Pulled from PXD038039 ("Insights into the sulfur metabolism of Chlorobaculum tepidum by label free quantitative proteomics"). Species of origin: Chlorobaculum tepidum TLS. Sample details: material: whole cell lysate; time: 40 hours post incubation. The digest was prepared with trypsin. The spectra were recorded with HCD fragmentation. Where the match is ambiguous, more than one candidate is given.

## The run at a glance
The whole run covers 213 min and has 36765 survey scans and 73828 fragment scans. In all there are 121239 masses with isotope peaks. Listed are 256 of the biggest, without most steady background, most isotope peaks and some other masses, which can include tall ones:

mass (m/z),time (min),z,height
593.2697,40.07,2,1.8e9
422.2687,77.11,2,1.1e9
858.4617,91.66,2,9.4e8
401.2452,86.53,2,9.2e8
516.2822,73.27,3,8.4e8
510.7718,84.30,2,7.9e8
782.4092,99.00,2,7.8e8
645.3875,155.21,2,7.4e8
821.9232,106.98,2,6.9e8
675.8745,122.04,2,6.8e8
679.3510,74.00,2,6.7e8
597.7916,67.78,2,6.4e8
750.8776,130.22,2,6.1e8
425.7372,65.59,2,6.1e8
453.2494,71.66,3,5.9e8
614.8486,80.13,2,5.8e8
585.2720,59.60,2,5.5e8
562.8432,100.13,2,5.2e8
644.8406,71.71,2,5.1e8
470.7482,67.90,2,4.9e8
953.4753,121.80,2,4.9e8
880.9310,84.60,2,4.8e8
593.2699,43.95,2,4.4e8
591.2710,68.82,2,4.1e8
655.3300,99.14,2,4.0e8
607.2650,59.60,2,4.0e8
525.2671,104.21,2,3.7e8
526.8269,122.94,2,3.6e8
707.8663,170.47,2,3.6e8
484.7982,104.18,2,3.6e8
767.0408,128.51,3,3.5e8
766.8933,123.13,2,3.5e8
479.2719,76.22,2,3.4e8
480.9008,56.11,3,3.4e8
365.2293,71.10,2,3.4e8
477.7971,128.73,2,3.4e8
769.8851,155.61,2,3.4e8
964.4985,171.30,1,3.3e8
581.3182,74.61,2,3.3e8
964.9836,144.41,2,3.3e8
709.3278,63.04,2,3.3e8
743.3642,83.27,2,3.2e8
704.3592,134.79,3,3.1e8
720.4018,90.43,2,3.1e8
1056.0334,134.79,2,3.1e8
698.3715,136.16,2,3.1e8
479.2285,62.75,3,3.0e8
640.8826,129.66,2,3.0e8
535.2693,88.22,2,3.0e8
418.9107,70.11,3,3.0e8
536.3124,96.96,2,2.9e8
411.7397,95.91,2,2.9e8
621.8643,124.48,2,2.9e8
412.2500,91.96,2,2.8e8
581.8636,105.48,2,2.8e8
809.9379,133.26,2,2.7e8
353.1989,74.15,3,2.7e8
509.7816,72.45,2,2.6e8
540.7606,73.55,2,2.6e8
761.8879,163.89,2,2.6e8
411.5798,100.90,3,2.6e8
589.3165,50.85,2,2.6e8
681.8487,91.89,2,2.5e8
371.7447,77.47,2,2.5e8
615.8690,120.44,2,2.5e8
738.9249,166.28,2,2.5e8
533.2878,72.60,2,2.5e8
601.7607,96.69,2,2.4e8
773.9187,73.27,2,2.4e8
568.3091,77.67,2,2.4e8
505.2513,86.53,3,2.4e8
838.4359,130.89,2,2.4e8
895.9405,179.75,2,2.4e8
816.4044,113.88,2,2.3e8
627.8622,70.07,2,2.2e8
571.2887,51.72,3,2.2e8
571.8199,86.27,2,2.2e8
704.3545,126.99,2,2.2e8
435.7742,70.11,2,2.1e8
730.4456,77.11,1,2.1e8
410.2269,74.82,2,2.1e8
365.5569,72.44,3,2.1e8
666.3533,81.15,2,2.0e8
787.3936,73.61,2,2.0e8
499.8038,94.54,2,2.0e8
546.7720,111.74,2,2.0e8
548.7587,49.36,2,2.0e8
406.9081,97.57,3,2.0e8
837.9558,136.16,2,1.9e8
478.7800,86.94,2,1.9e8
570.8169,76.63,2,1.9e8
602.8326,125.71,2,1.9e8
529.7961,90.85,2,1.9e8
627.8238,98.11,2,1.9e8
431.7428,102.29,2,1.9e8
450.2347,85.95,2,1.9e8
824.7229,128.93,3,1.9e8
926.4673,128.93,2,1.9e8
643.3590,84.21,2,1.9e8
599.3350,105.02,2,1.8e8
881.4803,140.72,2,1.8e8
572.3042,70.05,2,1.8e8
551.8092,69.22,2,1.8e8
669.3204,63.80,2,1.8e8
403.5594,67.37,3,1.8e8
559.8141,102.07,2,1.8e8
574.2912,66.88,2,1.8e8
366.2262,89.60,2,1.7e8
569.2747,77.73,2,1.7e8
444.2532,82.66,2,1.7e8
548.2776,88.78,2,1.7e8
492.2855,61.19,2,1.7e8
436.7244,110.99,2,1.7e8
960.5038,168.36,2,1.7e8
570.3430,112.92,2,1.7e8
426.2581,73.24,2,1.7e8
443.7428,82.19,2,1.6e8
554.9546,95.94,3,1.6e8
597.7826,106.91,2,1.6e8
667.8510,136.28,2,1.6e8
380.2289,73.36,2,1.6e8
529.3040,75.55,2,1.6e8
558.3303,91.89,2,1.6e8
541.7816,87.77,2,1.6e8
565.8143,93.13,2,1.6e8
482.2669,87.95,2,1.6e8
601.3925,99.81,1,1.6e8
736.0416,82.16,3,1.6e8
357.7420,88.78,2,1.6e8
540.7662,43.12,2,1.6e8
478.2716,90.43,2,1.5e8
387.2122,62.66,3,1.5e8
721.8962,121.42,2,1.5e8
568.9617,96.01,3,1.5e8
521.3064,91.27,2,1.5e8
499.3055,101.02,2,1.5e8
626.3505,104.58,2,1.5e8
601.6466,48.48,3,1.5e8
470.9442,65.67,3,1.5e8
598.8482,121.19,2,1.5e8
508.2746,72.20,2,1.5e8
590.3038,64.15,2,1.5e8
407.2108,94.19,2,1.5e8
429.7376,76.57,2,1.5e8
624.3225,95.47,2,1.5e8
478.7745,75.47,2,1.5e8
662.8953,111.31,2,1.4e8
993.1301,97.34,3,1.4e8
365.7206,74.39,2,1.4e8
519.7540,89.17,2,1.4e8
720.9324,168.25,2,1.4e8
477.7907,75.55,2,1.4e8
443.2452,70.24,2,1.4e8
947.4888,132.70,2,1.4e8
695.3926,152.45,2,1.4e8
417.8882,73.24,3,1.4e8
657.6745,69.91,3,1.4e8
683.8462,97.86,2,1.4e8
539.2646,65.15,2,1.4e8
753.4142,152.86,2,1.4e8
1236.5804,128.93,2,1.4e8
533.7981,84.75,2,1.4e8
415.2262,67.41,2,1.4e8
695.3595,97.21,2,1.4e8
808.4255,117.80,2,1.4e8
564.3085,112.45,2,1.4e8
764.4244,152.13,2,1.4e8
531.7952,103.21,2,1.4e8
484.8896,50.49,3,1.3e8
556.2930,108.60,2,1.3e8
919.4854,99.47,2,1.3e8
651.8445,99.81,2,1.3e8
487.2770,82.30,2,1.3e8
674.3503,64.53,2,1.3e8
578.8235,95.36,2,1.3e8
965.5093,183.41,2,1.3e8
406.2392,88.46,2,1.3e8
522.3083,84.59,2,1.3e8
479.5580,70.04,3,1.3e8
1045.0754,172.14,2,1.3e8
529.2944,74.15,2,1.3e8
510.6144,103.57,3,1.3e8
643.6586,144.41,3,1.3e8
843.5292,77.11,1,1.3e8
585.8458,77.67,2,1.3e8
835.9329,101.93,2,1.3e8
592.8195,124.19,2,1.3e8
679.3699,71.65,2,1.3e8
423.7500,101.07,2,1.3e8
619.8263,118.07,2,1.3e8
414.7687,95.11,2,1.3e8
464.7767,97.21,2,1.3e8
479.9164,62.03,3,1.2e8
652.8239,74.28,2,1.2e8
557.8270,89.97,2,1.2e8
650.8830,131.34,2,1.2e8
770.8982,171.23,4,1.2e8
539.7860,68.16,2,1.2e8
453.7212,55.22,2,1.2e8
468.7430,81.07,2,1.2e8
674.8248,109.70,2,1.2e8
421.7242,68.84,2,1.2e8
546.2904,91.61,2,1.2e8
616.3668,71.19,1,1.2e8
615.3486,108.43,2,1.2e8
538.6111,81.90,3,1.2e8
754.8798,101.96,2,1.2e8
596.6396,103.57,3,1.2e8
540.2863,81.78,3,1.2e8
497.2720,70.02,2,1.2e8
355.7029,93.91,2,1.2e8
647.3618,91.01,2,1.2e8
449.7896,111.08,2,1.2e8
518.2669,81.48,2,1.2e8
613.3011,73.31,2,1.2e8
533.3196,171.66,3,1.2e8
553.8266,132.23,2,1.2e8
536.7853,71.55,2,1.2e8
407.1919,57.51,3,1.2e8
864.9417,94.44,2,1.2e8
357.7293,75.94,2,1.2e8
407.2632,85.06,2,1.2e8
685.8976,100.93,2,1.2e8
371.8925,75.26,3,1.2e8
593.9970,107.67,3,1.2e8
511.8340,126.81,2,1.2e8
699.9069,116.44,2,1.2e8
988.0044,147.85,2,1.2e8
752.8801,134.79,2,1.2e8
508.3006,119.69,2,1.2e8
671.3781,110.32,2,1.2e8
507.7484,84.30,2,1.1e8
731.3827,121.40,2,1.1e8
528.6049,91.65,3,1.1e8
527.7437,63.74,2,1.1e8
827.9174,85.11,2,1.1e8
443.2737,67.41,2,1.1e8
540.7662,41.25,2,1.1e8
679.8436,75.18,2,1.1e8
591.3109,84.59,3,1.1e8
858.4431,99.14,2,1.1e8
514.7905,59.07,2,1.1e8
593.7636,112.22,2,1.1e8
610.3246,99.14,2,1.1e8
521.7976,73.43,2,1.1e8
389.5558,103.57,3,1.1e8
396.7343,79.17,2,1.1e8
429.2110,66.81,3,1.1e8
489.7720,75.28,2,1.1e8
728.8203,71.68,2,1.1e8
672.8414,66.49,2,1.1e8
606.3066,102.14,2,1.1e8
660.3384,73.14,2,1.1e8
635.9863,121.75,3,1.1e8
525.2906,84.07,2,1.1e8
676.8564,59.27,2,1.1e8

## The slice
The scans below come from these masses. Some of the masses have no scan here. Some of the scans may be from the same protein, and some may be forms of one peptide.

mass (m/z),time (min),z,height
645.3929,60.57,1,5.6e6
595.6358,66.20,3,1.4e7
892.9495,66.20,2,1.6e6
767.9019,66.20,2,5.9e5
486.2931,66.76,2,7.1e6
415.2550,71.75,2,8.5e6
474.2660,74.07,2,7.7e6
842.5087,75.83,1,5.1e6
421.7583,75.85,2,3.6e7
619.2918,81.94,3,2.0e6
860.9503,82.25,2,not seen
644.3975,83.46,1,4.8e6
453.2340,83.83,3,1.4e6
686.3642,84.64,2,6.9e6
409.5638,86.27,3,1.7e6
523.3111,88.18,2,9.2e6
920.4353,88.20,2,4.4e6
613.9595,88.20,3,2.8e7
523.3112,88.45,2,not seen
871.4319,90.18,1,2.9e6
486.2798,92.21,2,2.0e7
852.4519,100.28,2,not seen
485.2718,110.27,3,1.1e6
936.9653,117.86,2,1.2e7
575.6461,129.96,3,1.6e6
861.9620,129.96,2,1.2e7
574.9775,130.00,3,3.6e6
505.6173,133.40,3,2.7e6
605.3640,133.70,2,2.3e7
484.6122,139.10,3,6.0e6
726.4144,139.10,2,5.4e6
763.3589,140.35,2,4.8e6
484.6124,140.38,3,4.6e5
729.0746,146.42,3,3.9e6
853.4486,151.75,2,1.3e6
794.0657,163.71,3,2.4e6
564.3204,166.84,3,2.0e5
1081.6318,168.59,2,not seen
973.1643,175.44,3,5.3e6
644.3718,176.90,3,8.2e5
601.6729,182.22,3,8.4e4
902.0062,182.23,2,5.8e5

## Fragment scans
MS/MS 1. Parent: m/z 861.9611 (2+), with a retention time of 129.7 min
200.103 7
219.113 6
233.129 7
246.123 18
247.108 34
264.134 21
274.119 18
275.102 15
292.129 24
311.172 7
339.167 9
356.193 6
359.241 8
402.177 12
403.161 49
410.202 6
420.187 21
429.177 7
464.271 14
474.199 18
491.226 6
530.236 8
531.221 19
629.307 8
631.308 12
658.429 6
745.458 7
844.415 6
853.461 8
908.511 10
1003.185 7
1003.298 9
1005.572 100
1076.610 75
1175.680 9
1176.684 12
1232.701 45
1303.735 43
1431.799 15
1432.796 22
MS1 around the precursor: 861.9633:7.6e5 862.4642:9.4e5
Assignment: QYQAGVAPYSSVLALR (confidence 0.99)
Protein: ABC-type export system, outer membrane channel protein (CT0554, Q8KEX8)
What each peak is: int. QA = 200.10; a2 = 264.13; b2-H2O = 274.12; b2-NH3 = 275.10; b2 = 292.13; int. QAGV = 356.19; y3 = 359.24; b3-H2O = 402.18; b3-NH3 = 403.16; b3 = 420.19; b4-NH3 = 474.20; b4 = 491.23; b5-H2O = 530.24; b5-NH3 = 531.22; b6-H2O = 629.31; y6 = 658.43; y7 = 745.46; y9 = 1005.57; y10 = 1076.61; y11 = 1175.68; y11 isotope = 1176.68; y12 = 1232.70; y13 = 1303.74; y14 = 1431.80; y14 isotope = 1432.80

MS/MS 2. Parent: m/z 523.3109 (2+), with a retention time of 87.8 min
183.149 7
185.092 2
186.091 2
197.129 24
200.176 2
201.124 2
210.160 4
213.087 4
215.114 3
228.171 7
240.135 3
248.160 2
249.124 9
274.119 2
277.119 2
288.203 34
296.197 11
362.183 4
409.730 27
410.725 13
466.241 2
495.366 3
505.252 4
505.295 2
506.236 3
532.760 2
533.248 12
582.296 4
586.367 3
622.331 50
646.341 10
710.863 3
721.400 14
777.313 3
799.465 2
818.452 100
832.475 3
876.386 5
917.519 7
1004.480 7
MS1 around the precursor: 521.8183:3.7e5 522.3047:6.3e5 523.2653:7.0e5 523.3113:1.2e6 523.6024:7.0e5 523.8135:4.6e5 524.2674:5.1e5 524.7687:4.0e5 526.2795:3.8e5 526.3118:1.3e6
Assignment: KVPVVGSFGR (confidence 0.99)
Protein: ABC transporter, periplasmic substrate-binding protein (CT0930, Q8KDW4)
What each peak is: int. VP = 197.13; a2 = 200.18; b2-H2O = 210.16; y2-NH3 = 215.11; b2 = 228.17; int. VPV = 296.20; y3-NH3 = 362.18; y8 2+ = 409.73; y4 = 466.24; y5-H2O = 505.25; y5-NH3 = 506.24; y6 = 622.33; y7 = 721.40; y8 = 818.45; y9 = 917.52

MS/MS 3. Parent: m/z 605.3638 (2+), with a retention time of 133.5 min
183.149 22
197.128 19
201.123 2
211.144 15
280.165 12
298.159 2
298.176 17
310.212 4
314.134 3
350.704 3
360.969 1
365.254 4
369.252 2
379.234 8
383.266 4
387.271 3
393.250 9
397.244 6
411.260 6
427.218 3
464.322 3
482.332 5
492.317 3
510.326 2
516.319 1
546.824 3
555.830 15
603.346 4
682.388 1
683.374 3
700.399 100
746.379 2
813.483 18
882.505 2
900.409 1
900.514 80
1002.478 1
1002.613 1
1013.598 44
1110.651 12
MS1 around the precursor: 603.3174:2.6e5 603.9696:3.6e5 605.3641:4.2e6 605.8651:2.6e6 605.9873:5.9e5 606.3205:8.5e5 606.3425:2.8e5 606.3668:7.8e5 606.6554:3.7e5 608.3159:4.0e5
Assignment: VPLSLPSELVR (confidence 0.99)
Protein: ABC-type export system, outer membrane channel protein (CT0554, Q8KEX8)
What each peak is: int. PL-CO = 183.15; b2 = 197.13; int. LS = 201.12; int. PL = 211.14; int. PLS-H2O = 280.17; int. PLS = 298.18; b3 = 310.21; int. PSE = 314.13; y6 2+ = 350.70; a4 = 369.25; b4-H2O = 379.23; y3 = 387.27; b4 = 397.24; int. PLSL = 411.26; int. LPSE = 427.22; a5 = 482.33; b5-H2O = 492.32; b5 = 510.33; y4 = 516.32; y10-H2O 2+ = 546.82; y10 2+ = 555.83; y5 = 603.35; y6-H2O = 682.39; y6-NH3 = 683.37; y6 = 700.40; y7 = 813.48; y8-H2O = 882.51; y8 = 900.51; y9 = 1013.60; y10 = 1110.65

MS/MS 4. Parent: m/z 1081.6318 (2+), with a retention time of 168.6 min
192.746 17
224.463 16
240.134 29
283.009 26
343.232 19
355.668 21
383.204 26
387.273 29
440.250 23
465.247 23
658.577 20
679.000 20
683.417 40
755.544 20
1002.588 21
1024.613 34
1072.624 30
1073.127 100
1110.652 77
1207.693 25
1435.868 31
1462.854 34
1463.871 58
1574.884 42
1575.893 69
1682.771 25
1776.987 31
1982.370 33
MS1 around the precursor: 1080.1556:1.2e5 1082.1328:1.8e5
Compared with scan 3, the neutral mass is about 952.54 Da heavier. The peaks in common include scan 3's y3 and y10. Shifted by that mass: that scan's b5 to 1462.85 (b14 here).
Assignment: LSGISLPERVPLSLPSELVR (confidence 0.60)
Protein: ABC-type export system, outer membrane channel protein (CT0554, Q8KEX8), if the peptide is right
What each peak is: b3-H2O = 240.13; int. PER = 383.20; y3 = 387.27; b5-H2O = 440.25; y12 2+ = 683.42; precursor-H2O 2+ = 1072.62; precursor-NH3 2+ = 1073.13; y10 = 1110.65; b14 = 1462.85; y14-NH3 = 1574.88; y14-NH3 isotope = 1575.89

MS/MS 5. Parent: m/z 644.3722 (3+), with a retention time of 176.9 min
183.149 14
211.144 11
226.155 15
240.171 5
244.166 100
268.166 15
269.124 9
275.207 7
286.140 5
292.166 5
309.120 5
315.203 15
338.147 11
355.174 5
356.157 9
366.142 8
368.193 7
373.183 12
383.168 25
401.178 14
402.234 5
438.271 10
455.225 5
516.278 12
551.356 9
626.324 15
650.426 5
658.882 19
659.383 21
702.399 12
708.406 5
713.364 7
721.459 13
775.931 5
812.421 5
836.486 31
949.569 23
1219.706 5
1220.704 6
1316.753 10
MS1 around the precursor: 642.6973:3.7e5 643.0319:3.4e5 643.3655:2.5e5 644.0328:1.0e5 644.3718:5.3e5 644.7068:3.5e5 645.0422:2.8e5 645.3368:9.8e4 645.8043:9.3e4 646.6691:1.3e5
Assignment: IGPLFSPGNVIDAVLYKK (confidence 0.99)
Protein: DNA repair protein RecO (recO, Q8KAQ8)
What each peak is: a3 = 240.17; b3 = 268.17; int. PGN = 269.12; y2 = 275.21; int. DAV = 286.14; int. SPGN = 356.16; int. PGNV = 368.19; y3 = 438.27; y4 = 551.36; y5 = 650.43; y12 2+ = 658.88; y12 2+ isotope = 659.38; y13 2+ = 702.40; y6 = 721.46; y14 2+ = 775.93; y7 = 836.49; y8 = 949.57; y11 = 1219.71; y11 isotope = 1220.70; y12 = 1316.75

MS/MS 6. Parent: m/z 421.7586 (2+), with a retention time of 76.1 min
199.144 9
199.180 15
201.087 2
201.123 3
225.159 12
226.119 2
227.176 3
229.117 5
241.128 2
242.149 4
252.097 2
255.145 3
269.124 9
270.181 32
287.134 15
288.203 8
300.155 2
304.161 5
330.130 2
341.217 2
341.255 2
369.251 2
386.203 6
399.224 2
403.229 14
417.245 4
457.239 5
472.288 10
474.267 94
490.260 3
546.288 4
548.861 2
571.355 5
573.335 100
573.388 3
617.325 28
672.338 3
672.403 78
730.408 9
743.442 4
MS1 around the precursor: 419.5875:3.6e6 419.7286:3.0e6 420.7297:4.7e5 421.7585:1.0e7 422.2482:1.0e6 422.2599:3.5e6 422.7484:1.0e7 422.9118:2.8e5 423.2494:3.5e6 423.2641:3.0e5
Assignment: GIVVAVER (confidence 0.99)
Protein: Small ribosomal subunit protein uS17 (rpsQ, Q8KAI1)
What each peak is: int. VV = 199.14; int. VE-CO = 201.12; int. VE = 229.12; b3 = 270.18; y2-NH3 = 287.13; int. AVE = 300.16; y2 = 304.16; a4 = 341.26; b4 = 369.25; y3-NH3 = 386.20; int. VAVE = 399.22; y3 = 403.23; y4-NH3 = 457.24; y4 = 474.27; y5 = 573.34; y6 = 672.40

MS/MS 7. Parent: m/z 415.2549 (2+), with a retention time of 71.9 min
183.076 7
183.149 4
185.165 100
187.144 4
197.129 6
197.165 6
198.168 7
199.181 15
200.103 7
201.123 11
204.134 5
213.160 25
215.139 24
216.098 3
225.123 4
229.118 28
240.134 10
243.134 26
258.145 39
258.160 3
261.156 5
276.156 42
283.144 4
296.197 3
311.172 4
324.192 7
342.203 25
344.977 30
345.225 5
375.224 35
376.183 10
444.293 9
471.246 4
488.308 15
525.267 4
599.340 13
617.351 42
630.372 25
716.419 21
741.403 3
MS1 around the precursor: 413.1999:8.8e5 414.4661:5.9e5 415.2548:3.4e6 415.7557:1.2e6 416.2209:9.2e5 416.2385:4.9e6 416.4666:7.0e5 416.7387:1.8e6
Assignment: LVEIVEK (confidence 0.50); else IVELVEK (confidence 0.50)
Protein: Small ribosomal subunit protein uS17 (rpsQ, Q8KAI1) (or a close relative)
What each peak is for the first candidate: a2 = 185.17; int. VE-CO = 201.12; b2 = 213.16; int. EI-CO = 215.14; int. EI-H2O = 225.12; int. VE = 229.12; int. EI = 243.13; y2-H2O = 258.15; y2 = 276.16; b3-H2O = 324.19; b3 = 342.20; y3 = 375.22; int. EIVE = 471.25; y4 = 488.31; y5-H2O = 599.34; y5 = 617.35; y6 = 716.42

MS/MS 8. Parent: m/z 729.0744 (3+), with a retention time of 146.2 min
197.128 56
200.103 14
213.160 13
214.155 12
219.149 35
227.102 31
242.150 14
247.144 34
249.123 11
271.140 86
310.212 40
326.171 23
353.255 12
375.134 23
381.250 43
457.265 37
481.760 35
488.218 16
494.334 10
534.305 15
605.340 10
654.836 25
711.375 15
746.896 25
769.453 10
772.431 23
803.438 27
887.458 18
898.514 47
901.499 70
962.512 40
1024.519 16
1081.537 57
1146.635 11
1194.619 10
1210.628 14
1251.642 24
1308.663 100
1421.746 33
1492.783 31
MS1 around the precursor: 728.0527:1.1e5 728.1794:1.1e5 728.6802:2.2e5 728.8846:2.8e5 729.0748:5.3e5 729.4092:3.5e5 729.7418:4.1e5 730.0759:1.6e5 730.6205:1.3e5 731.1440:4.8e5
Assignment: AAQLPVIAIGGIGHDNAAEVIR (confidence 0.99)
Protein: Thiamine-phosphate synthase (thiE, Q8KD79)
What each peak is: int. PV = 197.13; int. AQ = 200.10; int. VI = 213.16; int. QL-CO = 214.16; int. QL = 242.15; b3 = 271.14; int. LPV = 310.21; int. PVIA = 381.25; int. PVIAI = 494.33; y13 2+ = 654.84; y14 2+ = 711.38; y15 2+ = 746.90; y7 = 772.43; y16 2+ = 803.44; y8 = 887.46; y18 2+ = 901.50; y9 = 1024.52; y10 = 1081.54; y11 = 1194.62; y12 = 1251.64; y13 = 1308.66; y14 = 1421.75; y15 = 1492.78

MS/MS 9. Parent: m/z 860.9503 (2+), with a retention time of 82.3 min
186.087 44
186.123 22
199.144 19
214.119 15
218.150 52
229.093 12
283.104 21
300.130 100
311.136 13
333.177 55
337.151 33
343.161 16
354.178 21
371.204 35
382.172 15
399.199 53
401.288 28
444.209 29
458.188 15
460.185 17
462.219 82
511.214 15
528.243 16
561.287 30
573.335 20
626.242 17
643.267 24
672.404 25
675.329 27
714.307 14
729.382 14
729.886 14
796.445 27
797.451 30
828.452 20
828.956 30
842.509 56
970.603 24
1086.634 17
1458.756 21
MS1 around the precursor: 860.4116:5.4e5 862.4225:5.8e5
Assignment: VVSDSM[Oxidation]DKGIVVAVER selected as M+1 (confidence 0.85)
Protein: Small ribosomal subunit protein uS17 (rpsQ, Q8KAI1)
What each peak is: b2 = 199.14; y5 = 573.34; y6 = 672.40; precursor-CH4SO 2+ = 828.45; precursor-CH4SO 2+ isotope = 828.96; y8 = 842.51; y9 = 970.60

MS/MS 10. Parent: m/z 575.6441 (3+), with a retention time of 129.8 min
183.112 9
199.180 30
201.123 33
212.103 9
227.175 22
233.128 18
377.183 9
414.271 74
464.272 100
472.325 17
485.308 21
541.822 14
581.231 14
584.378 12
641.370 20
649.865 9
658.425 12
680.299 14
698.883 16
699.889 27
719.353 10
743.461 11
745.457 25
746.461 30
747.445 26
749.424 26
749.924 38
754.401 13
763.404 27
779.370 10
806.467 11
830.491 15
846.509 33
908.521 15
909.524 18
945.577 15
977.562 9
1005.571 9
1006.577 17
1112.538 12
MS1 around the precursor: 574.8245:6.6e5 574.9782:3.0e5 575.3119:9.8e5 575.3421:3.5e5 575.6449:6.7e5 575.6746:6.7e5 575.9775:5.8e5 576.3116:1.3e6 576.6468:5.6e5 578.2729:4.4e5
Assignment: QYQAGVAPYSSVLALR selected as M+2 (confidence 0.85)
Protein: ABC-type export system, outer membrane channel protein (CT0554, Q8KEX8)
What each peak is: y4 = 472.33; y6 = 658.43; y7 = 745.46; y7 isotope = 746.46; y8 = 908.52; y8 isotope = 909.52; y9 = 1005.57; y9 isotope = 1006.58

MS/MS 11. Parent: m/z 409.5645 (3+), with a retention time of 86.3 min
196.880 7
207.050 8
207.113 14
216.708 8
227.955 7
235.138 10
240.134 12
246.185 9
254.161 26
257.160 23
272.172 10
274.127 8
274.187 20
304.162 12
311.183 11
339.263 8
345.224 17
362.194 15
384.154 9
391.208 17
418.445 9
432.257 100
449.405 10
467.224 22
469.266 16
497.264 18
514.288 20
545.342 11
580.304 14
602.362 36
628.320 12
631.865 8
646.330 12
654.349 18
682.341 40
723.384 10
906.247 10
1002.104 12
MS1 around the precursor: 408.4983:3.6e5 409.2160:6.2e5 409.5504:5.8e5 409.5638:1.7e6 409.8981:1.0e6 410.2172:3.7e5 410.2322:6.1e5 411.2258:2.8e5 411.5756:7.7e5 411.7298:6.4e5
Assignment: RPGWQGISAVR (confidence 0.99)
Protein: ABC transporter, periplasmic substrate-binding protein (CT0930, Q8KDW4)
What each peak is: b2 = 254.16; y2-NH3 = 257.16; y2 = 274.19; b5-H2O 2+ = 304.16; b3 = 311.18; y3 = 345.22; y4 = 432.26; a4 = 469.27; b4 = 497.26; y5 = 545.34; y6 = 602.36; a6 = 654.35; b6 = 682.34

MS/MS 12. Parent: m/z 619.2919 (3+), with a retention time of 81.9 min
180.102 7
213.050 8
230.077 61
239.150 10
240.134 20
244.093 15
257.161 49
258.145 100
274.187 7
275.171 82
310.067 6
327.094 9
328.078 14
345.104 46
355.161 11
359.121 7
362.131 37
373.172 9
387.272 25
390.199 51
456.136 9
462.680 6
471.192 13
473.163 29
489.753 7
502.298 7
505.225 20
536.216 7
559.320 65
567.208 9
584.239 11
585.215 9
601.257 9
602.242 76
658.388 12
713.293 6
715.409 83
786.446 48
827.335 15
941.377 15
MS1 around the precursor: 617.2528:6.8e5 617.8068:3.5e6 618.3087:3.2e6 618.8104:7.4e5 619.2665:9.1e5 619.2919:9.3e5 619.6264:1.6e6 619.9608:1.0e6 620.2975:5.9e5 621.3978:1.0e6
Assignment: LM[Oxidation]AHDENNEAGVGDLVR (confidence 0.99)
Protein: Small ribosomal subunit protein uS17 (rpsQ, Q8KAI1)
What each peak is: y2-NH3 = 257.16; y2 = 274.19; int. DEN = 359.12; y3 = 387.27; b8-NH3 2+ = 462.68; b8 2+ = 471.19; int. DENN = 473.16; y4 = 502.30; y5 = 559.32; y6 = 658.39; b6 = 713.29; y7 = 715.41; y8 = 786.45; b7 = 827.34; b8 = 941.38

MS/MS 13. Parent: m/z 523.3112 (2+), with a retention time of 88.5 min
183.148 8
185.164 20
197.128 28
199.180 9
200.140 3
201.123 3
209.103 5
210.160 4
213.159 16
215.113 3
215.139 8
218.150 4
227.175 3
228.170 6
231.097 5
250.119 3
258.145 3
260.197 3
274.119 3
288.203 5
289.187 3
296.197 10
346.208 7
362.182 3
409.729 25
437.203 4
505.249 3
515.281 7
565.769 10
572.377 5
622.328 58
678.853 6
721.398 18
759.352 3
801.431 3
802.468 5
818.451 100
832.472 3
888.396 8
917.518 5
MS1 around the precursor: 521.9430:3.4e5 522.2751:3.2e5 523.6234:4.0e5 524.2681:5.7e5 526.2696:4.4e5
The same precursor as scan 2. Recurring here: that scan's b2, y6, y7, y8, y8 2+ and y9.
Assignment: KVPVVGSFGR (confidence 0.90)
Protein: ABC transporter, periplasmic substrate-binding protein (CT0930, Q8KDW4)
What each peak is: int. VP = 197.13; b2-H2O = 210.16; y2-NH3 = 215.11; b2 = 228.17; int. VPV = 296.20; y3-NH3 = 362.18; y8 2+ = 409.73; y5-H2O = 505.25; y6 = 622.33; y7 = 721.40; y8-NH3 = 801.43; y8 = 818.45; y9 = 917.52

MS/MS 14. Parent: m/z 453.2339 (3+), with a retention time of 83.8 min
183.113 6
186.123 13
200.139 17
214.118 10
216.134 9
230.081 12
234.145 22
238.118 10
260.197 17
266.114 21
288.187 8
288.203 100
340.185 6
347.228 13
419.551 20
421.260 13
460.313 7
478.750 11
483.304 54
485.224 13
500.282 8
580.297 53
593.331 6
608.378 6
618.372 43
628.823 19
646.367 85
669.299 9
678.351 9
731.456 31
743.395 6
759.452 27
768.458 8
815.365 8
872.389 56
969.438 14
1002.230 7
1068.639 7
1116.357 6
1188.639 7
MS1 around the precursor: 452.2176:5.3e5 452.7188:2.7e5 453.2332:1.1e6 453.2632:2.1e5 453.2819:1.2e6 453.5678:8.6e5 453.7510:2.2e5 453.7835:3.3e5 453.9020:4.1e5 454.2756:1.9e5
Assignment: TPGEW[Dioxidation]VRPDLR (confidence 0.35)
Protein: ABC-type export system, outer membrane channel protein (CT0554, Q8KEX8), if the peptide is right
What each peak is: b3-H2O = 238.12; y2 = 288.20; y10 3+ = 419.55; y7-NH3 2+ = 478.75; y4 = 500.28; y9 2+ = 580.30; y10 2+ = 628.82

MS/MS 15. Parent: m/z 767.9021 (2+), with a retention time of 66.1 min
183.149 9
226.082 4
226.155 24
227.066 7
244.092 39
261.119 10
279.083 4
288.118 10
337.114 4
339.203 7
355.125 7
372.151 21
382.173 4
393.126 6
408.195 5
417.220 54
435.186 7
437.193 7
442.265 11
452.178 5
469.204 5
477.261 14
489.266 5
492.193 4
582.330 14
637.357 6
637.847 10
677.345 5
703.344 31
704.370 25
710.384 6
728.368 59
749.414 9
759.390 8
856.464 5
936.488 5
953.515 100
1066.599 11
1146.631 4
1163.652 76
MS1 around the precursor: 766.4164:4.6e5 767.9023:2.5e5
Assignment: DQQPLPKPVDGGQR (confidence 0.99)
Protein: ABC-type export system, outer membrane channel protein (CT0554, Q8KEX8)
What each peak is: b2-H2O = 226.08; int. PK = 226.16; b2-NH3 = 227.07; b2 = 244.09; int. QPL = 339.20; b3-NH3 = 355.13; b3 = 372.15; y4 = 417.22; b4-NH3 = 452.18; b4 = 469.20; y9 2+ = 477.26; y11 2+ = 582.33; y12-H2O 2+ = 637.36; y12-NH3 2+ = 637.85; y13 2+ = 710.38; y7 = 728.37; precursor-NH3 2+ = 759.39; y8 = 856.46; y9-NH3 = 936.49; y9 = 953.52; y10 = 1066.60; y11-NH3 = 1146.63; y11 = 1163.65

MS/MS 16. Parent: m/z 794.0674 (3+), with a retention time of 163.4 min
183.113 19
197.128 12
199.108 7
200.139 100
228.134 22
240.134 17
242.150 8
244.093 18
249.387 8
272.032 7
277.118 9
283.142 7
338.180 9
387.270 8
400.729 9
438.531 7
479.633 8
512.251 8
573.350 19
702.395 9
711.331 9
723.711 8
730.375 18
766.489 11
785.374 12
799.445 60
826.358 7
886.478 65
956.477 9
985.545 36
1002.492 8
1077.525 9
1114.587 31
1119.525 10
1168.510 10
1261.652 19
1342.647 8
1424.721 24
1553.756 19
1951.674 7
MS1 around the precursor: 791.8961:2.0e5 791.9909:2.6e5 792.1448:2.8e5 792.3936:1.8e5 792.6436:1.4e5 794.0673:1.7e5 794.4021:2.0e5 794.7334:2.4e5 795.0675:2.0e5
Assignment: NIGDAVEKEYFEVSPEWVIR (confidence 0.99)
Protein: ABC transporter, periplasmic substrate-binding protein (CT0930, Q8KDW4)
What each peak is: a2 = 200.14; b2 = 228.13; int. GDA = 244.09; int. FE = 277.12; y3 = 387.27; int. PEWV = 512.25; y4 = 573.35; y5 = 702.40; y6 = 799.45; y7 = 886.48; b9 = 956.48; y8 = 985.55; y9 = 1114.59; b10 = 1119.53; y10 = 1261.65; y11 = 1424.72; y12 = 1553.76

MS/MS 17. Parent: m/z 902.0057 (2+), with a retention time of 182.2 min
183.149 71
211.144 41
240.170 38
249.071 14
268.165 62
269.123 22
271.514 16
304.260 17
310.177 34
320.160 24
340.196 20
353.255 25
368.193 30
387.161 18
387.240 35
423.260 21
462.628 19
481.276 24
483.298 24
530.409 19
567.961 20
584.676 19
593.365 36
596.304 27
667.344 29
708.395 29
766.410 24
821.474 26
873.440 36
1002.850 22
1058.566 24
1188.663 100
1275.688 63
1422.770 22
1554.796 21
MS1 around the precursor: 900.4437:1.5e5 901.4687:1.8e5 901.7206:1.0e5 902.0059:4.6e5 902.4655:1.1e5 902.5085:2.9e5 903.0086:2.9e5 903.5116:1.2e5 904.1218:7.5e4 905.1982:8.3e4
Compared with scan 5, the neutral mass is about 128.10 Da lighter. The peaks in common include that scan's b3. Shifted by that mass: that scan's y3 to 310.18 (y2 here), y4 to 423.26 (y3 here), y6 to 593.37 (y5 here), y7 to 708.40 (y6 here), y8 to 821.47 (y7 here).
Assignment: IGPLFSPGNVIDAVLYK (confidence 0.99)
Protein: DNA repair protein RecO (recO, Q8KAQ8)
What each peak is: int. PL-CO = 183.15; int. PL = 211.14; a3 = 240.17; b3 = 268.17; int. PGN = 269.12; y2 = 310.18; int. PGNV = 368.19; y3 = 423.26; int. PGNVI = 481.28; y5 = 593.37; int. PGNVID = 596.30; y6 = 708.40; y7 = 821.47; y11 = 1188.66; y12 = 1275.69; y13 = 1422.77

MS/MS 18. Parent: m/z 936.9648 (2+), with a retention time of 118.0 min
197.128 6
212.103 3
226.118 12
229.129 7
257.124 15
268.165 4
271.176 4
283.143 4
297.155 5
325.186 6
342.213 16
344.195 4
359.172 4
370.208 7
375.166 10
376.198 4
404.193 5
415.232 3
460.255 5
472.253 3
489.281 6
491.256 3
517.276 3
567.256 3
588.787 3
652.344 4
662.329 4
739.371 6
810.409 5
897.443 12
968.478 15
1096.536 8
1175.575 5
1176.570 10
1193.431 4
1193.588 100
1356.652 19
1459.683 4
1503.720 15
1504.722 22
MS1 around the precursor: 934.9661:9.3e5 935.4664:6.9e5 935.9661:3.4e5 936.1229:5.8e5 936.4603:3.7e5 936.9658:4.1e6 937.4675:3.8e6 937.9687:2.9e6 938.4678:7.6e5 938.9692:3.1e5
Assignment: AGAGIFYPQASATFSQTR (confidence 0.99)
Protein: ABC-type export system, outer membrane channel protein (CT0554, Q8KEX8)
What each peak is: int. PQ = 226.12; a4 = 229.13; b4 = 257.12; int. PQA = 297.16; a5 = 342.21; b5 = 370.21; a6 = 489.28; y4 = 491.26; b6 = 517.28; y11-NH3 2+ = 588.79; b7-H2O = 662.33; y6 = 739.37; y7 = 810.41; y8 = 897.44; y9 = 968.48; y10 = 1096.54; y11-H2O = 1175.58; y11-NH3 = 1176.57; y11 = 1193.59; y12 = 1356.65; y13 = 1503.72; y13 isotope = 1504.72

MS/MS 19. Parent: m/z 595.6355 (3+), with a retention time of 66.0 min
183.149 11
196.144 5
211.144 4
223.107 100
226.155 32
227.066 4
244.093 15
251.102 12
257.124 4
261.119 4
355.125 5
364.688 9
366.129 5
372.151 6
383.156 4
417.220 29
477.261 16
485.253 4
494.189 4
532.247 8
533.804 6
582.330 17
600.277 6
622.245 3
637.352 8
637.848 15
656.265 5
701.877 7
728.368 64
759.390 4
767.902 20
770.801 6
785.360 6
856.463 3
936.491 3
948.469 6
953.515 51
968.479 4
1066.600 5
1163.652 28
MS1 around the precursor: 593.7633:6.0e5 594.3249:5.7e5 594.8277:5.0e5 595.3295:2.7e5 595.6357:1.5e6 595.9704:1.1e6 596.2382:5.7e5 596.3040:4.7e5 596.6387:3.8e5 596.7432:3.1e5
Relative to scan 15, the neutral mass is about 250.10 Da heavier. The two peak together, so the shorter may have broken off the longer in the ion source. Recurring here: that scan's y4, y7, y8, y9, y9 2+, y10, y11 and y11 2+. Shifted by that mass: that scan's b2 to 494.19 (b4 here), b3 to 622.25 (b5 here).
Assignment: SYDQQPLPKPVDGGQR (confidence 0.99)
Protein: ABC-type export system, outer membrane channel protein (CT0554, Q8KEX8)
What each peak is: int. PL-CO = 183.15; int. PL = 211.14; a2 = 223.11; int. PK = 226.16; int. DQ = 244.09; b2 = 251.10; int. QQ = 257.12; y7 2+ = 364.69; b3 = 366.13; int. DQQ = 372.15; y4 = 417.22; y9 2+ = 477.26; b4 = 494.19; y5 = 532.25; y10 2+ = 533.80; y11 2+ = 582.33; b5 = 622.25; y12-H2O 2+ = 637.35; y12-NH3 2+ = 637.85; y13-NH3 2+ = 701.88; y7 = 728.37; y14-NH3 2+ = 759.39; y14 2+ = 767.90; y8 = 856.46; y9-NH3 = 936.49; y9 = 953.52; y10 = 1066.60; y11 = 1163.65

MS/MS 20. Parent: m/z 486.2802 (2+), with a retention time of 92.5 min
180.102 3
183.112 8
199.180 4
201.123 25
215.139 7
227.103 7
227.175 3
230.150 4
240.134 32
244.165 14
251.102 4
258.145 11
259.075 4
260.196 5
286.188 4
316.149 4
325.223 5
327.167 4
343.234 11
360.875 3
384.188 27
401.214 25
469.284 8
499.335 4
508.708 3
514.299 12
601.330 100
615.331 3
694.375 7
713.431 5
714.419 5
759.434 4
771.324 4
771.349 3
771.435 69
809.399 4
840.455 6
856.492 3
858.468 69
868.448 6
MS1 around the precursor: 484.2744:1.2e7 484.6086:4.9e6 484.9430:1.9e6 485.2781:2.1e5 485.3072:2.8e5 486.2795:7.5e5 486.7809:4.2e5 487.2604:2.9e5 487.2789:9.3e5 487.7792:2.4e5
Assignment: LSGISLPER (confidence 0.99)
Protein: ABC-type export system, outer membrane channel protein (CT0554, Q8KEX8)
What each peak is: b2-H2O = 183.11; b2 = 201.12; int. PE = 227.10; a3 = 230.15; b3-H2O = 240.13; b3 = 258.15; y3-NH3 = 384.19; y3 = 401.21; y4 = 514.30; y5 = 601.33; y6 = 714.42; y7 = 771.44; y8-H2O = 840.46; y8 = 858.47

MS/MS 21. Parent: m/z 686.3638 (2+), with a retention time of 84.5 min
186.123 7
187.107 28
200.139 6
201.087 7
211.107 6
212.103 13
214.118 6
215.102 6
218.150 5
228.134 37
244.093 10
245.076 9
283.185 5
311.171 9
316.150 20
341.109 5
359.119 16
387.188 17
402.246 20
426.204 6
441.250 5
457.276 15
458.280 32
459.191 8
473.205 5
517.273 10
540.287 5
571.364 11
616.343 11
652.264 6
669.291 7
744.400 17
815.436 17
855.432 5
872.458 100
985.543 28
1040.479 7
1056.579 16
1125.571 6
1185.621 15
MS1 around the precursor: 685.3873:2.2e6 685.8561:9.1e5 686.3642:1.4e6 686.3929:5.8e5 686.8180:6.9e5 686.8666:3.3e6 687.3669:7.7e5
Assignment: SVEALGAQVDVQR (confidence 0.99)
Protein: ABC-type export system, outer membrane channel protein (CT0554, Q8KEX8)
What each peak is: b2 = 187.11; int. QV-CO = 200.14; int. EA = 201.09; int. VD = 215.10; int. QV = 228.13; b3 = 316.15; b4 = 387.19; y3 = 402.25; y4 = 517.27; y5 = 616.34; y6 = 744.40; y7 = 815.44; y8-NH3 = 855.43; y8 = 872.46; y9 = 985.54; y10 = 1056.58; y11 = 1185.62

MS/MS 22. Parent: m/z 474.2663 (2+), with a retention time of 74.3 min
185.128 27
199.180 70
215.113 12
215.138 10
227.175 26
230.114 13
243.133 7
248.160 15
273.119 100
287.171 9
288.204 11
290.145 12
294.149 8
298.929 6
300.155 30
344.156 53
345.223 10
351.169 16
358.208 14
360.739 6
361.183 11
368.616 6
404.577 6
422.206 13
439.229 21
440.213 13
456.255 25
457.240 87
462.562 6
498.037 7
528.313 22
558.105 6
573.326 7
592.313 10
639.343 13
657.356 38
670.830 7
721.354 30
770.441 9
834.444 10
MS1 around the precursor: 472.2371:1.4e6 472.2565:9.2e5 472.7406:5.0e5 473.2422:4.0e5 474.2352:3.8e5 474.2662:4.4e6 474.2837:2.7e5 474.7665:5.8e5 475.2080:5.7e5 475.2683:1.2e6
Assignment: ILEGIAGM[Oxidation]K (confidence 0.99)
Protein: ABC transporter, periplasmic substrate-binding protein (CT0930, Q8KDW4)
What each peak is: a2 = 199.18; b2 = 227.18; y3-CH4SO = 287.17; y2 = 294.15; int. LEG = 300.16; y3 = 351.17; y4-CH4SO = 358.21; y7 2+ = 361.18; y4 = 422.21; y6-CH4SO = 528.31; y6 = 592.31; y7-CH4SO = 657.36; y7 = 721.35; y8-CH4SO = 770.44; y8 = 834.44

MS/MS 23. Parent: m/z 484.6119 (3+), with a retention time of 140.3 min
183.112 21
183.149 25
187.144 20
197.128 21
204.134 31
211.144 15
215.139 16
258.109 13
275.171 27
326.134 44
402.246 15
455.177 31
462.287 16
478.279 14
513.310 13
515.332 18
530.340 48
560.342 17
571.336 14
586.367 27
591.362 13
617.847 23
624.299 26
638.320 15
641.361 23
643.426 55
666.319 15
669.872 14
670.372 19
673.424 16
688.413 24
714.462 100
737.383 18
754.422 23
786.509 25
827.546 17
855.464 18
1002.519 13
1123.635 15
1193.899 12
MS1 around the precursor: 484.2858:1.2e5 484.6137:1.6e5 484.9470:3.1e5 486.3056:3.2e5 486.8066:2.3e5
Assignment: LSQAEHLLATLAGK (confidence 0.99)
Protein: ABC-type export system, outer membrane channel protein (CT0554, Q8KEX8)
What each peak is: b2-H2O = 183.11; y2 = 204.13; y3 = 275.17; y9 2+ = 462.29; y6 = 560.34; y12-NH3 2+ = 617.85; b6 = 666.32; y13 2+ = 669.87; y13 2+ isotope = 670.37; y7 = 673.42; y8 = 786.51

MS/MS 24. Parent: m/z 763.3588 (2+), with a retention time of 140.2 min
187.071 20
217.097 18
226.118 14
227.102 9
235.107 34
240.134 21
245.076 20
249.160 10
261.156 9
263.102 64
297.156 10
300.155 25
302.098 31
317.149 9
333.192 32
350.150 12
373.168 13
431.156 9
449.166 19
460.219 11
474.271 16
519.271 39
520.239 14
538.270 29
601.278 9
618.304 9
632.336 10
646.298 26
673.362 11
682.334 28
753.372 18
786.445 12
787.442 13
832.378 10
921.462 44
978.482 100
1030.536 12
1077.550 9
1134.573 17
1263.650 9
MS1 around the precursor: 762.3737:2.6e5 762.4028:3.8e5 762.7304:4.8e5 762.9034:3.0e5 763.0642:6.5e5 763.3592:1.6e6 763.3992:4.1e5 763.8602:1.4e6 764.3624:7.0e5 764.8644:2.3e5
Assignment: FDEGVGPAAYWWK (confidence 0.99)
Protein: ABC-type export system, outer membrane channel protein (CT0554, Q8KEX8)
What each peak is: int. EG = 187.07; int. GPA = 226.12; a2 = 235.11; int. PAA = 240.13; int. DE = 245.08; b2 = 263.10; int. GPAA = 297.16; int. DEG = 302.10; y2 = 333.19; int. YW = 350.15; int. WW = 373.17; b4-H2O = 431.16; b4 = 449.17; y3 = 519.27; y4 = 682.33; y5 = 753.37; y7 = 921.46; y8 = 978.48; y9 = 1077.55; y10 = 1134.57

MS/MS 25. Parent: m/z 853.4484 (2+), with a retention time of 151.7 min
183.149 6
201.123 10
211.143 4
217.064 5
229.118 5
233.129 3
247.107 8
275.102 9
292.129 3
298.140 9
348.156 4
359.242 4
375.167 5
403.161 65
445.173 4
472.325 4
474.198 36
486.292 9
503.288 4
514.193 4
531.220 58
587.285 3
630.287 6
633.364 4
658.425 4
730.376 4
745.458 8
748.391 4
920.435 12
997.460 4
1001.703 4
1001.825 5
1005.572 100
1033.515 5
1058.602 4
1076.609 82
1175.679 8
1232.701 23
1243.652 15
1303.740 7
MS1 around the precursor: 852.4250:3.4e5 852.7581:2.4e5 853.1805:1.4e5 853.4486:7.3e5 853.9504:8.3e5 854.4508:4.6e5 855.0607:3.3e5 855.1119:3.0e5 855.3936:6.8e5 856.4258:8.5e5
Relative to scan 1, this peptide measures about 17.03 Da lighter. The peaks in common include scan 1's y3, y6, y7, y9, y10, y11, y12 and y13. Moved by the same mass: that scan's b2 to 275.10, b3 to 403.16, b4 to 474.20.
Assignment: [Gln->pyro-Glu]-QYQAGVAPYSSVLALR (confidence 0.99)
Protein: ABC-type export system, outer membrane channel protein (CT0554, Q8KEX8)
What each peak is: a2 = 247.11; b2 = 275.10; int. YQ = 292.13; int. PYS = 348.16; y3 = 359.24; a3 = 375.17; b3 = 403.16; y4 = 472.33; b4 = 474.20; y9 2+ = 503.29; b5-NH3 = 514.19; b5 = 531.22; b6 = 630.29; y6 = 658.43; y7 = 745.46; y9 = 1005.57; y10-H2O = 1058.60; y10 = 1076.61; y11 = 1175.68; y12 = 1232.70; y13 = 1303.74

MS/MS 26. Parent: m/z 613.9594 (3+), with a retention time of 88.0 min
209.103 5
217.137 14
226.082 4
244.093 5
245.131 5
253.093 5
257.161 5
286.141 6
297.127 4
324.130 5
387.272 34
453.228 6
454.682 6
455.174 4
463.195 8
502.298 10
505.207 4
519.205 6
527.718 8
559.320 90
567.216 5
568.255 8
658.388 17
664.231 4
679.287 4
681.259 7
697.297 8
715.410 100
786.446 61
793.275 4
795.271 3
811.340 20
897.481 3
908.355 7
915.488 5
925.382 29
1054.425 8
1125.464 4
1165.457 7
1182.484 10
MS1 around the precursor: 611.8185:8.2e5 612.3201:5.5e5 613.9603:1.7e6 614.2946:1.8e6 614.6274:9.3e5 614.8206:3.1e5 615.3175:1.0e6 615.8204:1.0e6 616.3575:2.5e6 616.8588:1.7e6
Relative to scan 12, the neutral mass is about 16.00 Da lighter. The peaks in common include that scan's y3, y4, y5, y6, y7 and y8. Shifted by that mass, divided by the ion's charge: that scan's b6 to 697.30, b7 to 811.34, b8 to 925.38, b8 2+ to 463.20.
Assignment: LMAHDENNEAGVGDLVR (confidence 0.99)
Protein: Small ribosomal subunit protein uS17 (rpsQ, Q8KAI1)
What each peak is: int. AH = 209.10; a2 = 217.14; int. EN-H2O = 226.08; int. EN = 244.09; b2 = 245.13; int. HD = 253.09; y2-NH3 = 257.16; int. GDL = 286.14; int. AHD = 324.13; y3 = 387.27; b4 = 453.23; b8-NH3 2+ = 454.68; int. MAHD = 455.17; b8 2+ = 463.20; y4 = 502.30; b9-NH3 2+ = 519.21; b9 2+ = 527.72; y5 = 559.32; b5 = 568.26; y6 = 658.39; b6-H2O = 679.29; b6 = 697.30; y7 = 715.41; y8 = 786.45; b7 = 811.34; y9-H2O = 897.48; b8-NH3 = 908.36; y9 = 915.49; b8 = 925.38; b9 = 1054.43; b10 = 1125.46; b11-NH3 = 1165.46; b11 = 1182.48

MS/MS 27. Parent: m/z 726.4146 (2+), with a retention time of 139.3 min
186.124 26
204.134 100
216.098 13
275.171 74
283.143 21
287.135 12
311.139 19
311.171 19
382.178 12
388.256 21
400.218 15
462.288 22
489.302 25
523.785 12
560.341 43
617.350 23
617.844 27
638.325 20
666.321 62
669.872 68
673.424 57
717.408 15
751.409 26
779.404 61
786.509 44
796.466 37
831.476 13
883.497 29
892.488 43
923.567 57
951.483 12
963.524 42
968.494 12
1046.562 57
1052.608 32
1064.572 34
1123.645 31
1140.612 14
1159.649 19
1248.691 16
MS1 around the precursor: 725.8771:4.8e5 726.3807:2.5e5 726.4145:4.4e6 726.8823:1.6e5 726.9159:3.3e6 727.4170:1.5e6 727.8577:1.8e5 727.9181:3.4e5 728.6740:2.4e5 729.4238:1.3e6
The same neutral mass as scan 23, at another charge. Recurring here: scan 23's b6, y2, y3, y6, y7, y8, y9 2+ and y13 2+.
Assignment: LSQAEHLLATLAGK (confidence 0.99)
Protein: ABC-type export system, outer membrane channel protein (CT0554, Q8KEX8)
What each peak is: y2-H2O = 186.12; y2 = 204.13; int. SQ = 216.10; y3 = 275.17; int. SQA = 287.14; b3-H2O = 311.17; y4 = 388.26; b4 = 400.22; y9 2+ = 462.29; y5 = 489.30; b10-H2O 2+ = 523.79; y6 = 560.34; y12-H2O 2+ = 617.35; y12-NH3 2+ = 617.84; a6 = 638.33; b6 = 666.32; y13 2+ = 669.87; y7 = 673.42; precursor-H2O 2+ = 717.41; a7 = 751.41; b7 = 779.40; y8 = 786.51; b8 = 892.49; y9 = 923.57; b9 = 963.52; b10-H2O = 1046.56; y10 = 1052.61; b10 = 1064.57; y11 = 1123.65; b11-H2O = 1159.65; b12 = 1248.69

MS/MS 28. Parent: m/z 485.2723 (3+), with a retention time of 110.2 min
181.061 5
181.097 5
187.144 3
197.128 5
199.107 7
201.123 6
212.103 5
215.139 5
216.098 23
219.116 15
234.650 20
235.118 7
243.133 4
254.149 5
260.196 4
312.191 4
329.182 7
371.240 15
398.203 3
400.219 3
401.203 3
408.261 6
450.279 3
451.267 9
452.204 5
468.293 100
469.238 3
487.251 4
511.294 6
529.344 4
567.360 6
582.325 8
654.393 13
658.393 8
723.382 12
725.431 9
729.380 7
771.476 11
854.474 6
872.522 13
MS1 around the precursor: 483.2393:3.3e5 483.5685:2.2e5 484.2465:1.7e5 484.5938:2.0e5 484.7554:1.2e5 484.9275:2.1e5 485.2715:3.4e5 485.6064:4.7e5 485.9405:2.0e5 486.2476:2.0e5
Assignment: SQIASLEASVPPVR (confidence 0.99)
Protein: ABC-type export system, outer membrane channel protein (CT0554, Q8KEX8)
What each peak is: int. VP = 197.13; int. SL = 201.12; int. LE-CO = 215.14; b2 = 216.10; y4 2+ = 234.65; int. LE = 243.13; b3 = 329.18; y3 = 371.24; b4 = 400.22; int. ASLE = 401.20; y4-H2O = 450.28; y4-NH3 = 451.27; y4 = 468.29; b5-H2O = 469.24; b5 = 487.25; y5 = 567.36; b6-H2O = 582.33; y6 = 654.39; y7 = 725.43; b7 = 729.38; y8 = 854.47

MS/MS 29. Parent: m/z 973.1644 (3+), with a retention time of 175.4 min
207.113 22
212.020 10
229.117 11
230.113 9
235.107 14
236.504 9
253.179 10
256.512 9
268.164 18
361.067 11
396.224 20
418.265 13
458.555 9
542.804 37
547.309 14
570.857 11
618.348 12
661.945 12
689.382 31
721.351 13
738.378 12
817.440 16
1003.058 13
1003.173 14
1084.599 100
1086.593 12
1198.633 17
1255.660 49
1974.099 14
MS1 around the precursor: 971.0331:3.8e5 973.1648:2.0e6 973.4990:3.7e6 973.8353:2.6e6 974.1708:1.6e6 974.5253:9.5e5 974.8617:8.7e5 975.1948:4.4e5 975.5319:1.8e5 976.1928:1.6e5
Assignment: SFGSTQIDSIVEEGLVGNPGLQAAEASLK (confidence 0.90)
Protein: ABC-type export system, outer membrane channel protein (CT0554, Q8KEX8)
What each peak is: a2 = 207.11; int. ID = 229.12; int. TQ = 230.11; b2 = 235.11; int. PGL = 268.16; int. PGLQ = 396.22; y4 = 418.27; y11 2+ = 542.80; y5 = 547.31; y6 = 618.35; y7 = 689.38; b7 = 721.35; y8 = 817.44; y11 = 1084.60; y12 = 1198.63; y13 = 1255.66

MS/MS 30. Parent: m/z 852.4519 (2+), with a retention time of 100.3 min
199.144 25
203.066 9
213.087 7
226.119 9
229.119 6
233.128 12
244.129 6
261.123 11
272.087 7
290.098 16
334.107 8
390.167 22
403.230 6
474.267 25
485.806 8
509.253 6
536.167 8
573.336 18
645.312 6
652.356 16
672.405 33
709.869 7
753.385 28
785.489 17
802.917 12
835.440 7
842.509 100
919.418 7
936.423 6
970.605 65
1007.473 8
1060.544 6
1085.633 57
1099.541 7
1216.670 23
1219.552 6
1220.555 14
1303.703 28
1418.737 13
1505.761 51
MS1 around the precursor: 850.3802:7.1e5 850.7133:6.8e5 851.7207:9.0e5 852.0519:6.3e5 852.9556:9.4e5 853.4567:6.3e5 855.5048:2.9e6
Relative to scan 6, the neutral mass is about 861.39 Da heavier. Recurring here: that scan's y3, y4, y5 and y6.
Assignment: VVSDSMDKGIVVAVER (confidence 0.99)
Protein: Small ribosomal subunit protein uS17 (rpsQ, Q8KAI1)
What each peak is: b2 = 199.14; int. SD = 203.07; int. VE = 229.12; int. DK = 244.13; int. SDS-H2O = 272.09; int. SDS = 290.10; int. DSM = 334.11; y3 = 403.23; y4 = 474.27; y9 2+ = 485.81; y5 = 573.34; y12 2+ = 652.36; y6 = 672.41; y13 2+ = 709.87; y14 2+ = 753.39; y7 = 785.49; y15 2+ = 802.92; y8 = 842.51; b9 = 919.42; y9 = 970.61; y10 = 1085.63; y11 = 1216.67; y12 = 1303.70; y13 = 1418.74; y14 = 1505.76

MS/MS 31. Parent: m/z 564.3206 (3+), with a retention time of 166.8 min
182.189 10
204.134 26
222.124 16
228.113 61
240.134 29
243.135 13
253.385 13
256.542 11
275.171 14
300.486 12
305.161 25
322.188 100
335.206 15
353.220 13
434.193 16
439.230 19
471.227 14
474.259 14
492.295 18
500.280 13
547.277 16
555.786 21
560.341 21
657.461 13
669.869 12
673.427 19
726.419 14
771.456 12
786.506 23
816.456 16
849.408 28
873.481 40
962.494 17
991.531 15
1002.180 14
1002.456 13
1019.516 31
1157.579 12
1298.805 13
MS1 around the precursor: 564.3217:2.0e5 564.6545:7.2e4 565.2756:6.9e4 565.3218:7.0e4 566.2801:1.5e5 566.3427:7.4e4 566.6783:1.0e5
Relative to scan 27, this peptide measures about 239.13 Da heavier. The peaks in common include that scan's y2, y3, y6, y7, y8 and y13 2+.
Assignment: [Gln->pyro-Glu]-QKLSQAEHLLATLAGK (confidence 0.90)
Protein: ABC-type export system, outer membrane channel protein (CT0554, Q8KEX8)
What each peak is: y2 = 204.13; b2-H2O = 222.12; b2 = 240.13; y3 = 275.17; b3-H2O = 335.21; b3 = 353.22; y6 = 560.34; y13 2+ = 669.87; y7 = 673.43; y14 2+ = 726.42; y8 = 786.51

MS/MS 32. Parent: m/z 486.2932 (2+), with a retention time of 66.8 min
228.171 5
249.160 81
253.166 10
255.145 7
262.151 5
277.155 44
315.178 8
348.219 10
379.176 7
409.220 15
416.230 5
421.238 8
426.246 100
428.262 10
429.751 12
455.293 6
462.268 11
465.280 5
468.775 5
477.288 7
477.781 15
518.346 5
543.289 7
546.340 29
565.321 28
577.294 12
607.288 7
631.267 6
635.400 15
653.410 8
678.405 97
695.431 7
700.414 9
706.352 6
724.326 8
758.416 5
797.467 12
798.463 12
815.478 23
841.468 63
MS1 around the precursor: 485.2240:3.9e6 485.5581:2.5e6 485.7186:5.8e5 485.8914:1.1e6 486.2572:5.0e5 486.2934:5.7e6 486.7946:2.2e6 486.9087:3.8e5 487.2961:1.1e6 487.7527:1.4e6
Assignment: LYLRPGPR (confidence 0.99)
Protein: ABC transporter, periplasmic substrate-binding protein (CT0930, Q8KDW4)
What each peak is: a2 = 249.16; y2-NH3 = 255.15; b2 = 277.16; y6 2+ = 348.22; y4-NH3 = 409.22; y7-NH3 2+ = 421.24; y4 = 426.25; y7 2+ = 429.75; precursor-H2O 2+ = 477.29; precursor-NH3 2+ = 477.78; a4 = 518.35; b4 = 546.34; y5-NH3 = 565.32; y6-NH3 = 678.41; y6 = 695.43; b6 = 700.41; b7 = 797.47; y7-NH3 = 841.47

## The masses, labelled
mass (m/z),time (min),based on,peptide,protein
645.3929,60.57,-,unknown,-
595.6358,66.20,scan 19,SYDQQPLPKPVDGGQR,"ABC-type export system, outer membrane channel protein (Q8KEX8)"
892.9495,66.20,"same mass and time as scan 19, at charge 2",SYDQQPLPKPVDGGQR,"ABC-type export system, outer membrane channel protein (Q8KEX8)"
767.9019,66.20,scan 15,DQQPLPKPVDGGQR,"ABC-type export system, outer membrane channel protein (Q8KEX8)"
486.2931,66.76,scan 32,LYLRPGPR,"ABC transporter, periplasmic substrate-binding protein (Q8KDW4)"
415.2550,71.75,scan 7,LVEIVEK (I or L uncertain),rpsQ (or a close relative)
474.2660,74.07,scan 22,ILEGIAGM[Oxidation]K,"ABC transporter, periplasmic substrate-binding protein (Q8KDW4)"
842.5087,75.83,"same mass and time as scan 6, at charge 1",GIVVAVER,rpsQ
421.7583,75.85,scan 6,GIVVAVER,rpsQ
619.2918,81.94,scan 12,LM[Oxidation]AHDENNEAGVGDLVR,rpsQ
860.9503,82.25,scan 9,VVSDSM[Oxidation]DKGIVVAVER selected as M+1,rpsQ
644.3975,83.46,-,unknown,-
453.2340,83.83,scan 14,TPGEW[Dioxidation]VRPDLR (only a guess),"ABC-type export system, outer membrane channel protein (Q8KEX8), if the peptide is right"
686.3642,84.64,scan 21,SVEALGAQVDVQR,"ABC-type export system, outer membrane channel protein (Q8KEX8)"
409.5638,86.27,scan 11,RPGWQGISAVR,"ABC transporter, periplasmic substrate-binding protein (Q8KDW4)"
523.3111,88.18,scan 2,KVPVVGSFGR,"ABC transporter, periplasmic substrate-binding protein (Q8KDW4)"
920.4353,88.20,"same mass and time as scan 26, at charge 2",LMAHDENNEAGVGDLVR,rpsQ
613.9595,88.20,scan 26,LMAHDENNEAGVGDLVR,rpsQ
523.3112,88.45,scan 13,KVPVVGSFGR,"ABC transporter, periplasmic substrate-binding protein (Q8KDW4)"
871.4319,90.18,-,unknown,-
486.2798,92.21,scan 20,LSGISLPER,"ABC-type export system, outer membrane channel protein (Q8KEX8)"
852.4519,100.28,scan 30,VVSDSMDKGIVVAVER,rpsQ
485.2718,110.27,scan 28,SQIASLEASVPPVR,"ABC-type export system, outer membrane channel protein (Q8KEX8)"
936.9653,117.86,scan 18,AGAGIFYPQASATFSQTR,"ABC-type export system, outer membrane channel protein (Q8KEX8)"
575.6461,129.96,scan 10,QYQAGVAPYSSVLALR selected as M+2,"ABC-type export system, outer membrane channel protein (Q8KEX8)"
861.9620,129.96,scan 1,QYQAGVAPYSSVLALR,"ABC-type export system, outer membrane channel protein (Q8KEX8)"
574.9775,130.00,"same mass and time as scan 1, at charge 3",QYQAGVAPYSSVLALR,"ABC-type export system, outer membrane channel protein (Q8KEX8)"
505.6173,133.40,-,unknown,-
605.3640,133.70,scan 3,VPLSLPSELVR,"ABC-type export system, outer membrane channel protein (Q8KEX8)"
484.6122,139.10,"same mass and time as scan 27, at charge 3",LSQAEHLLATLAGK,"ABC-type export system, outer membrane channel protein (Q8KEX8)"
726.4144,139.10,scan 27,LSQAEHLLATLAGK,"ABC-type export system, outer membrane channel protein (Q8KEX8)"
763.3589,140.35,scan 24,FDEGVGPAAYWWK,"ABC-type export system, outer membrane channel protein (Q8KEX8)"
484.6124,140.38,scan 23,LSQAEHLLATLAGK,"ABC-type export system, outer membrane channel protein (Q8KEX8)"
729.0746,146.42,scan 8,AAQLPVIAIGGIGHDNAAEVIR,thiE
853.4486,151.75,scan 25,[Gln->pyro-Glu]-QYQAGVAPYSSVLALR,"ABC-type export system, outer membrane channel protein (Q8KEX8)"
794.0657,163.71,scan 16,NIGDAVEKEYFEVSPEWVIR,"ABC transporter, periplasmic substrate-binding protein (Q8KDW4)"
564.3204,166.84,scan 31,[Gln->pyro-Glu]-QKLSQAEHLLATLAGK,"ABC-type export system, outer membrane channel protein (Q8KEX8)"
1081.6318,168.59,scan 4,LSGISLPERVPLSLPSELVR (uncertain),"ABC-type export system, outer membrane channel protein (Q8KEX8), if the peptide is right"
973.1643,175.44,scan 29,SFGSTQIDSIVEEGLVGNPGLQAAEASLK,"ABC-type export system, outer membrane channel protein (Q8KEX8)"
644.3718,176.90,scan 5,IGPLFSPGNVIDAVLYKK,recO
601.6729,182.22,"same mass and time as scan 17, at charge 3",IGPLFSPGNVIDAVLYK,recO
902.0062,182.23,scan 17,IGPLFSPGNVIDAVLYK,recO

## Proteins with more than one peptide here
- Scans 1, 3, 10, 15, 18, 19, 20, 21, 23, 24, 25, 27, 28, 29 and 31: 12 peptides of ABC-type export system, outer membrane channel protein (CT0554, Q8KEX8). These scans cover residues 53-110, 118-135, 172-184, 232-277 and 289-308 of its 500 residues. Scans 4 and 14 may belong here too.
- Scans 2, 11, 13, 16, 22 and 32: 5 peptides of ABC transporter, periplasmic substrate-binding protein (CT0930, Q8KDW4). These scans cover residues 82-91, 210-229, 253-263 and 275-291 of its 299 residues.
- Scans 5 and 17: 2 peptides of DNA repair protein RecO (recO, Q8KAQ8). These scans cover residues 39-56 of its 253 residues.
- Scans 6, 7, 9, 12, 26 and 30: 4 peptides of Small ribosomal subunit protein uS17 (rpsQ, Q8KAI1). These scans cover residues 18-33, 50-66 and 81-87 of its 89 residues. 1 of the peptides could also come from a close relative.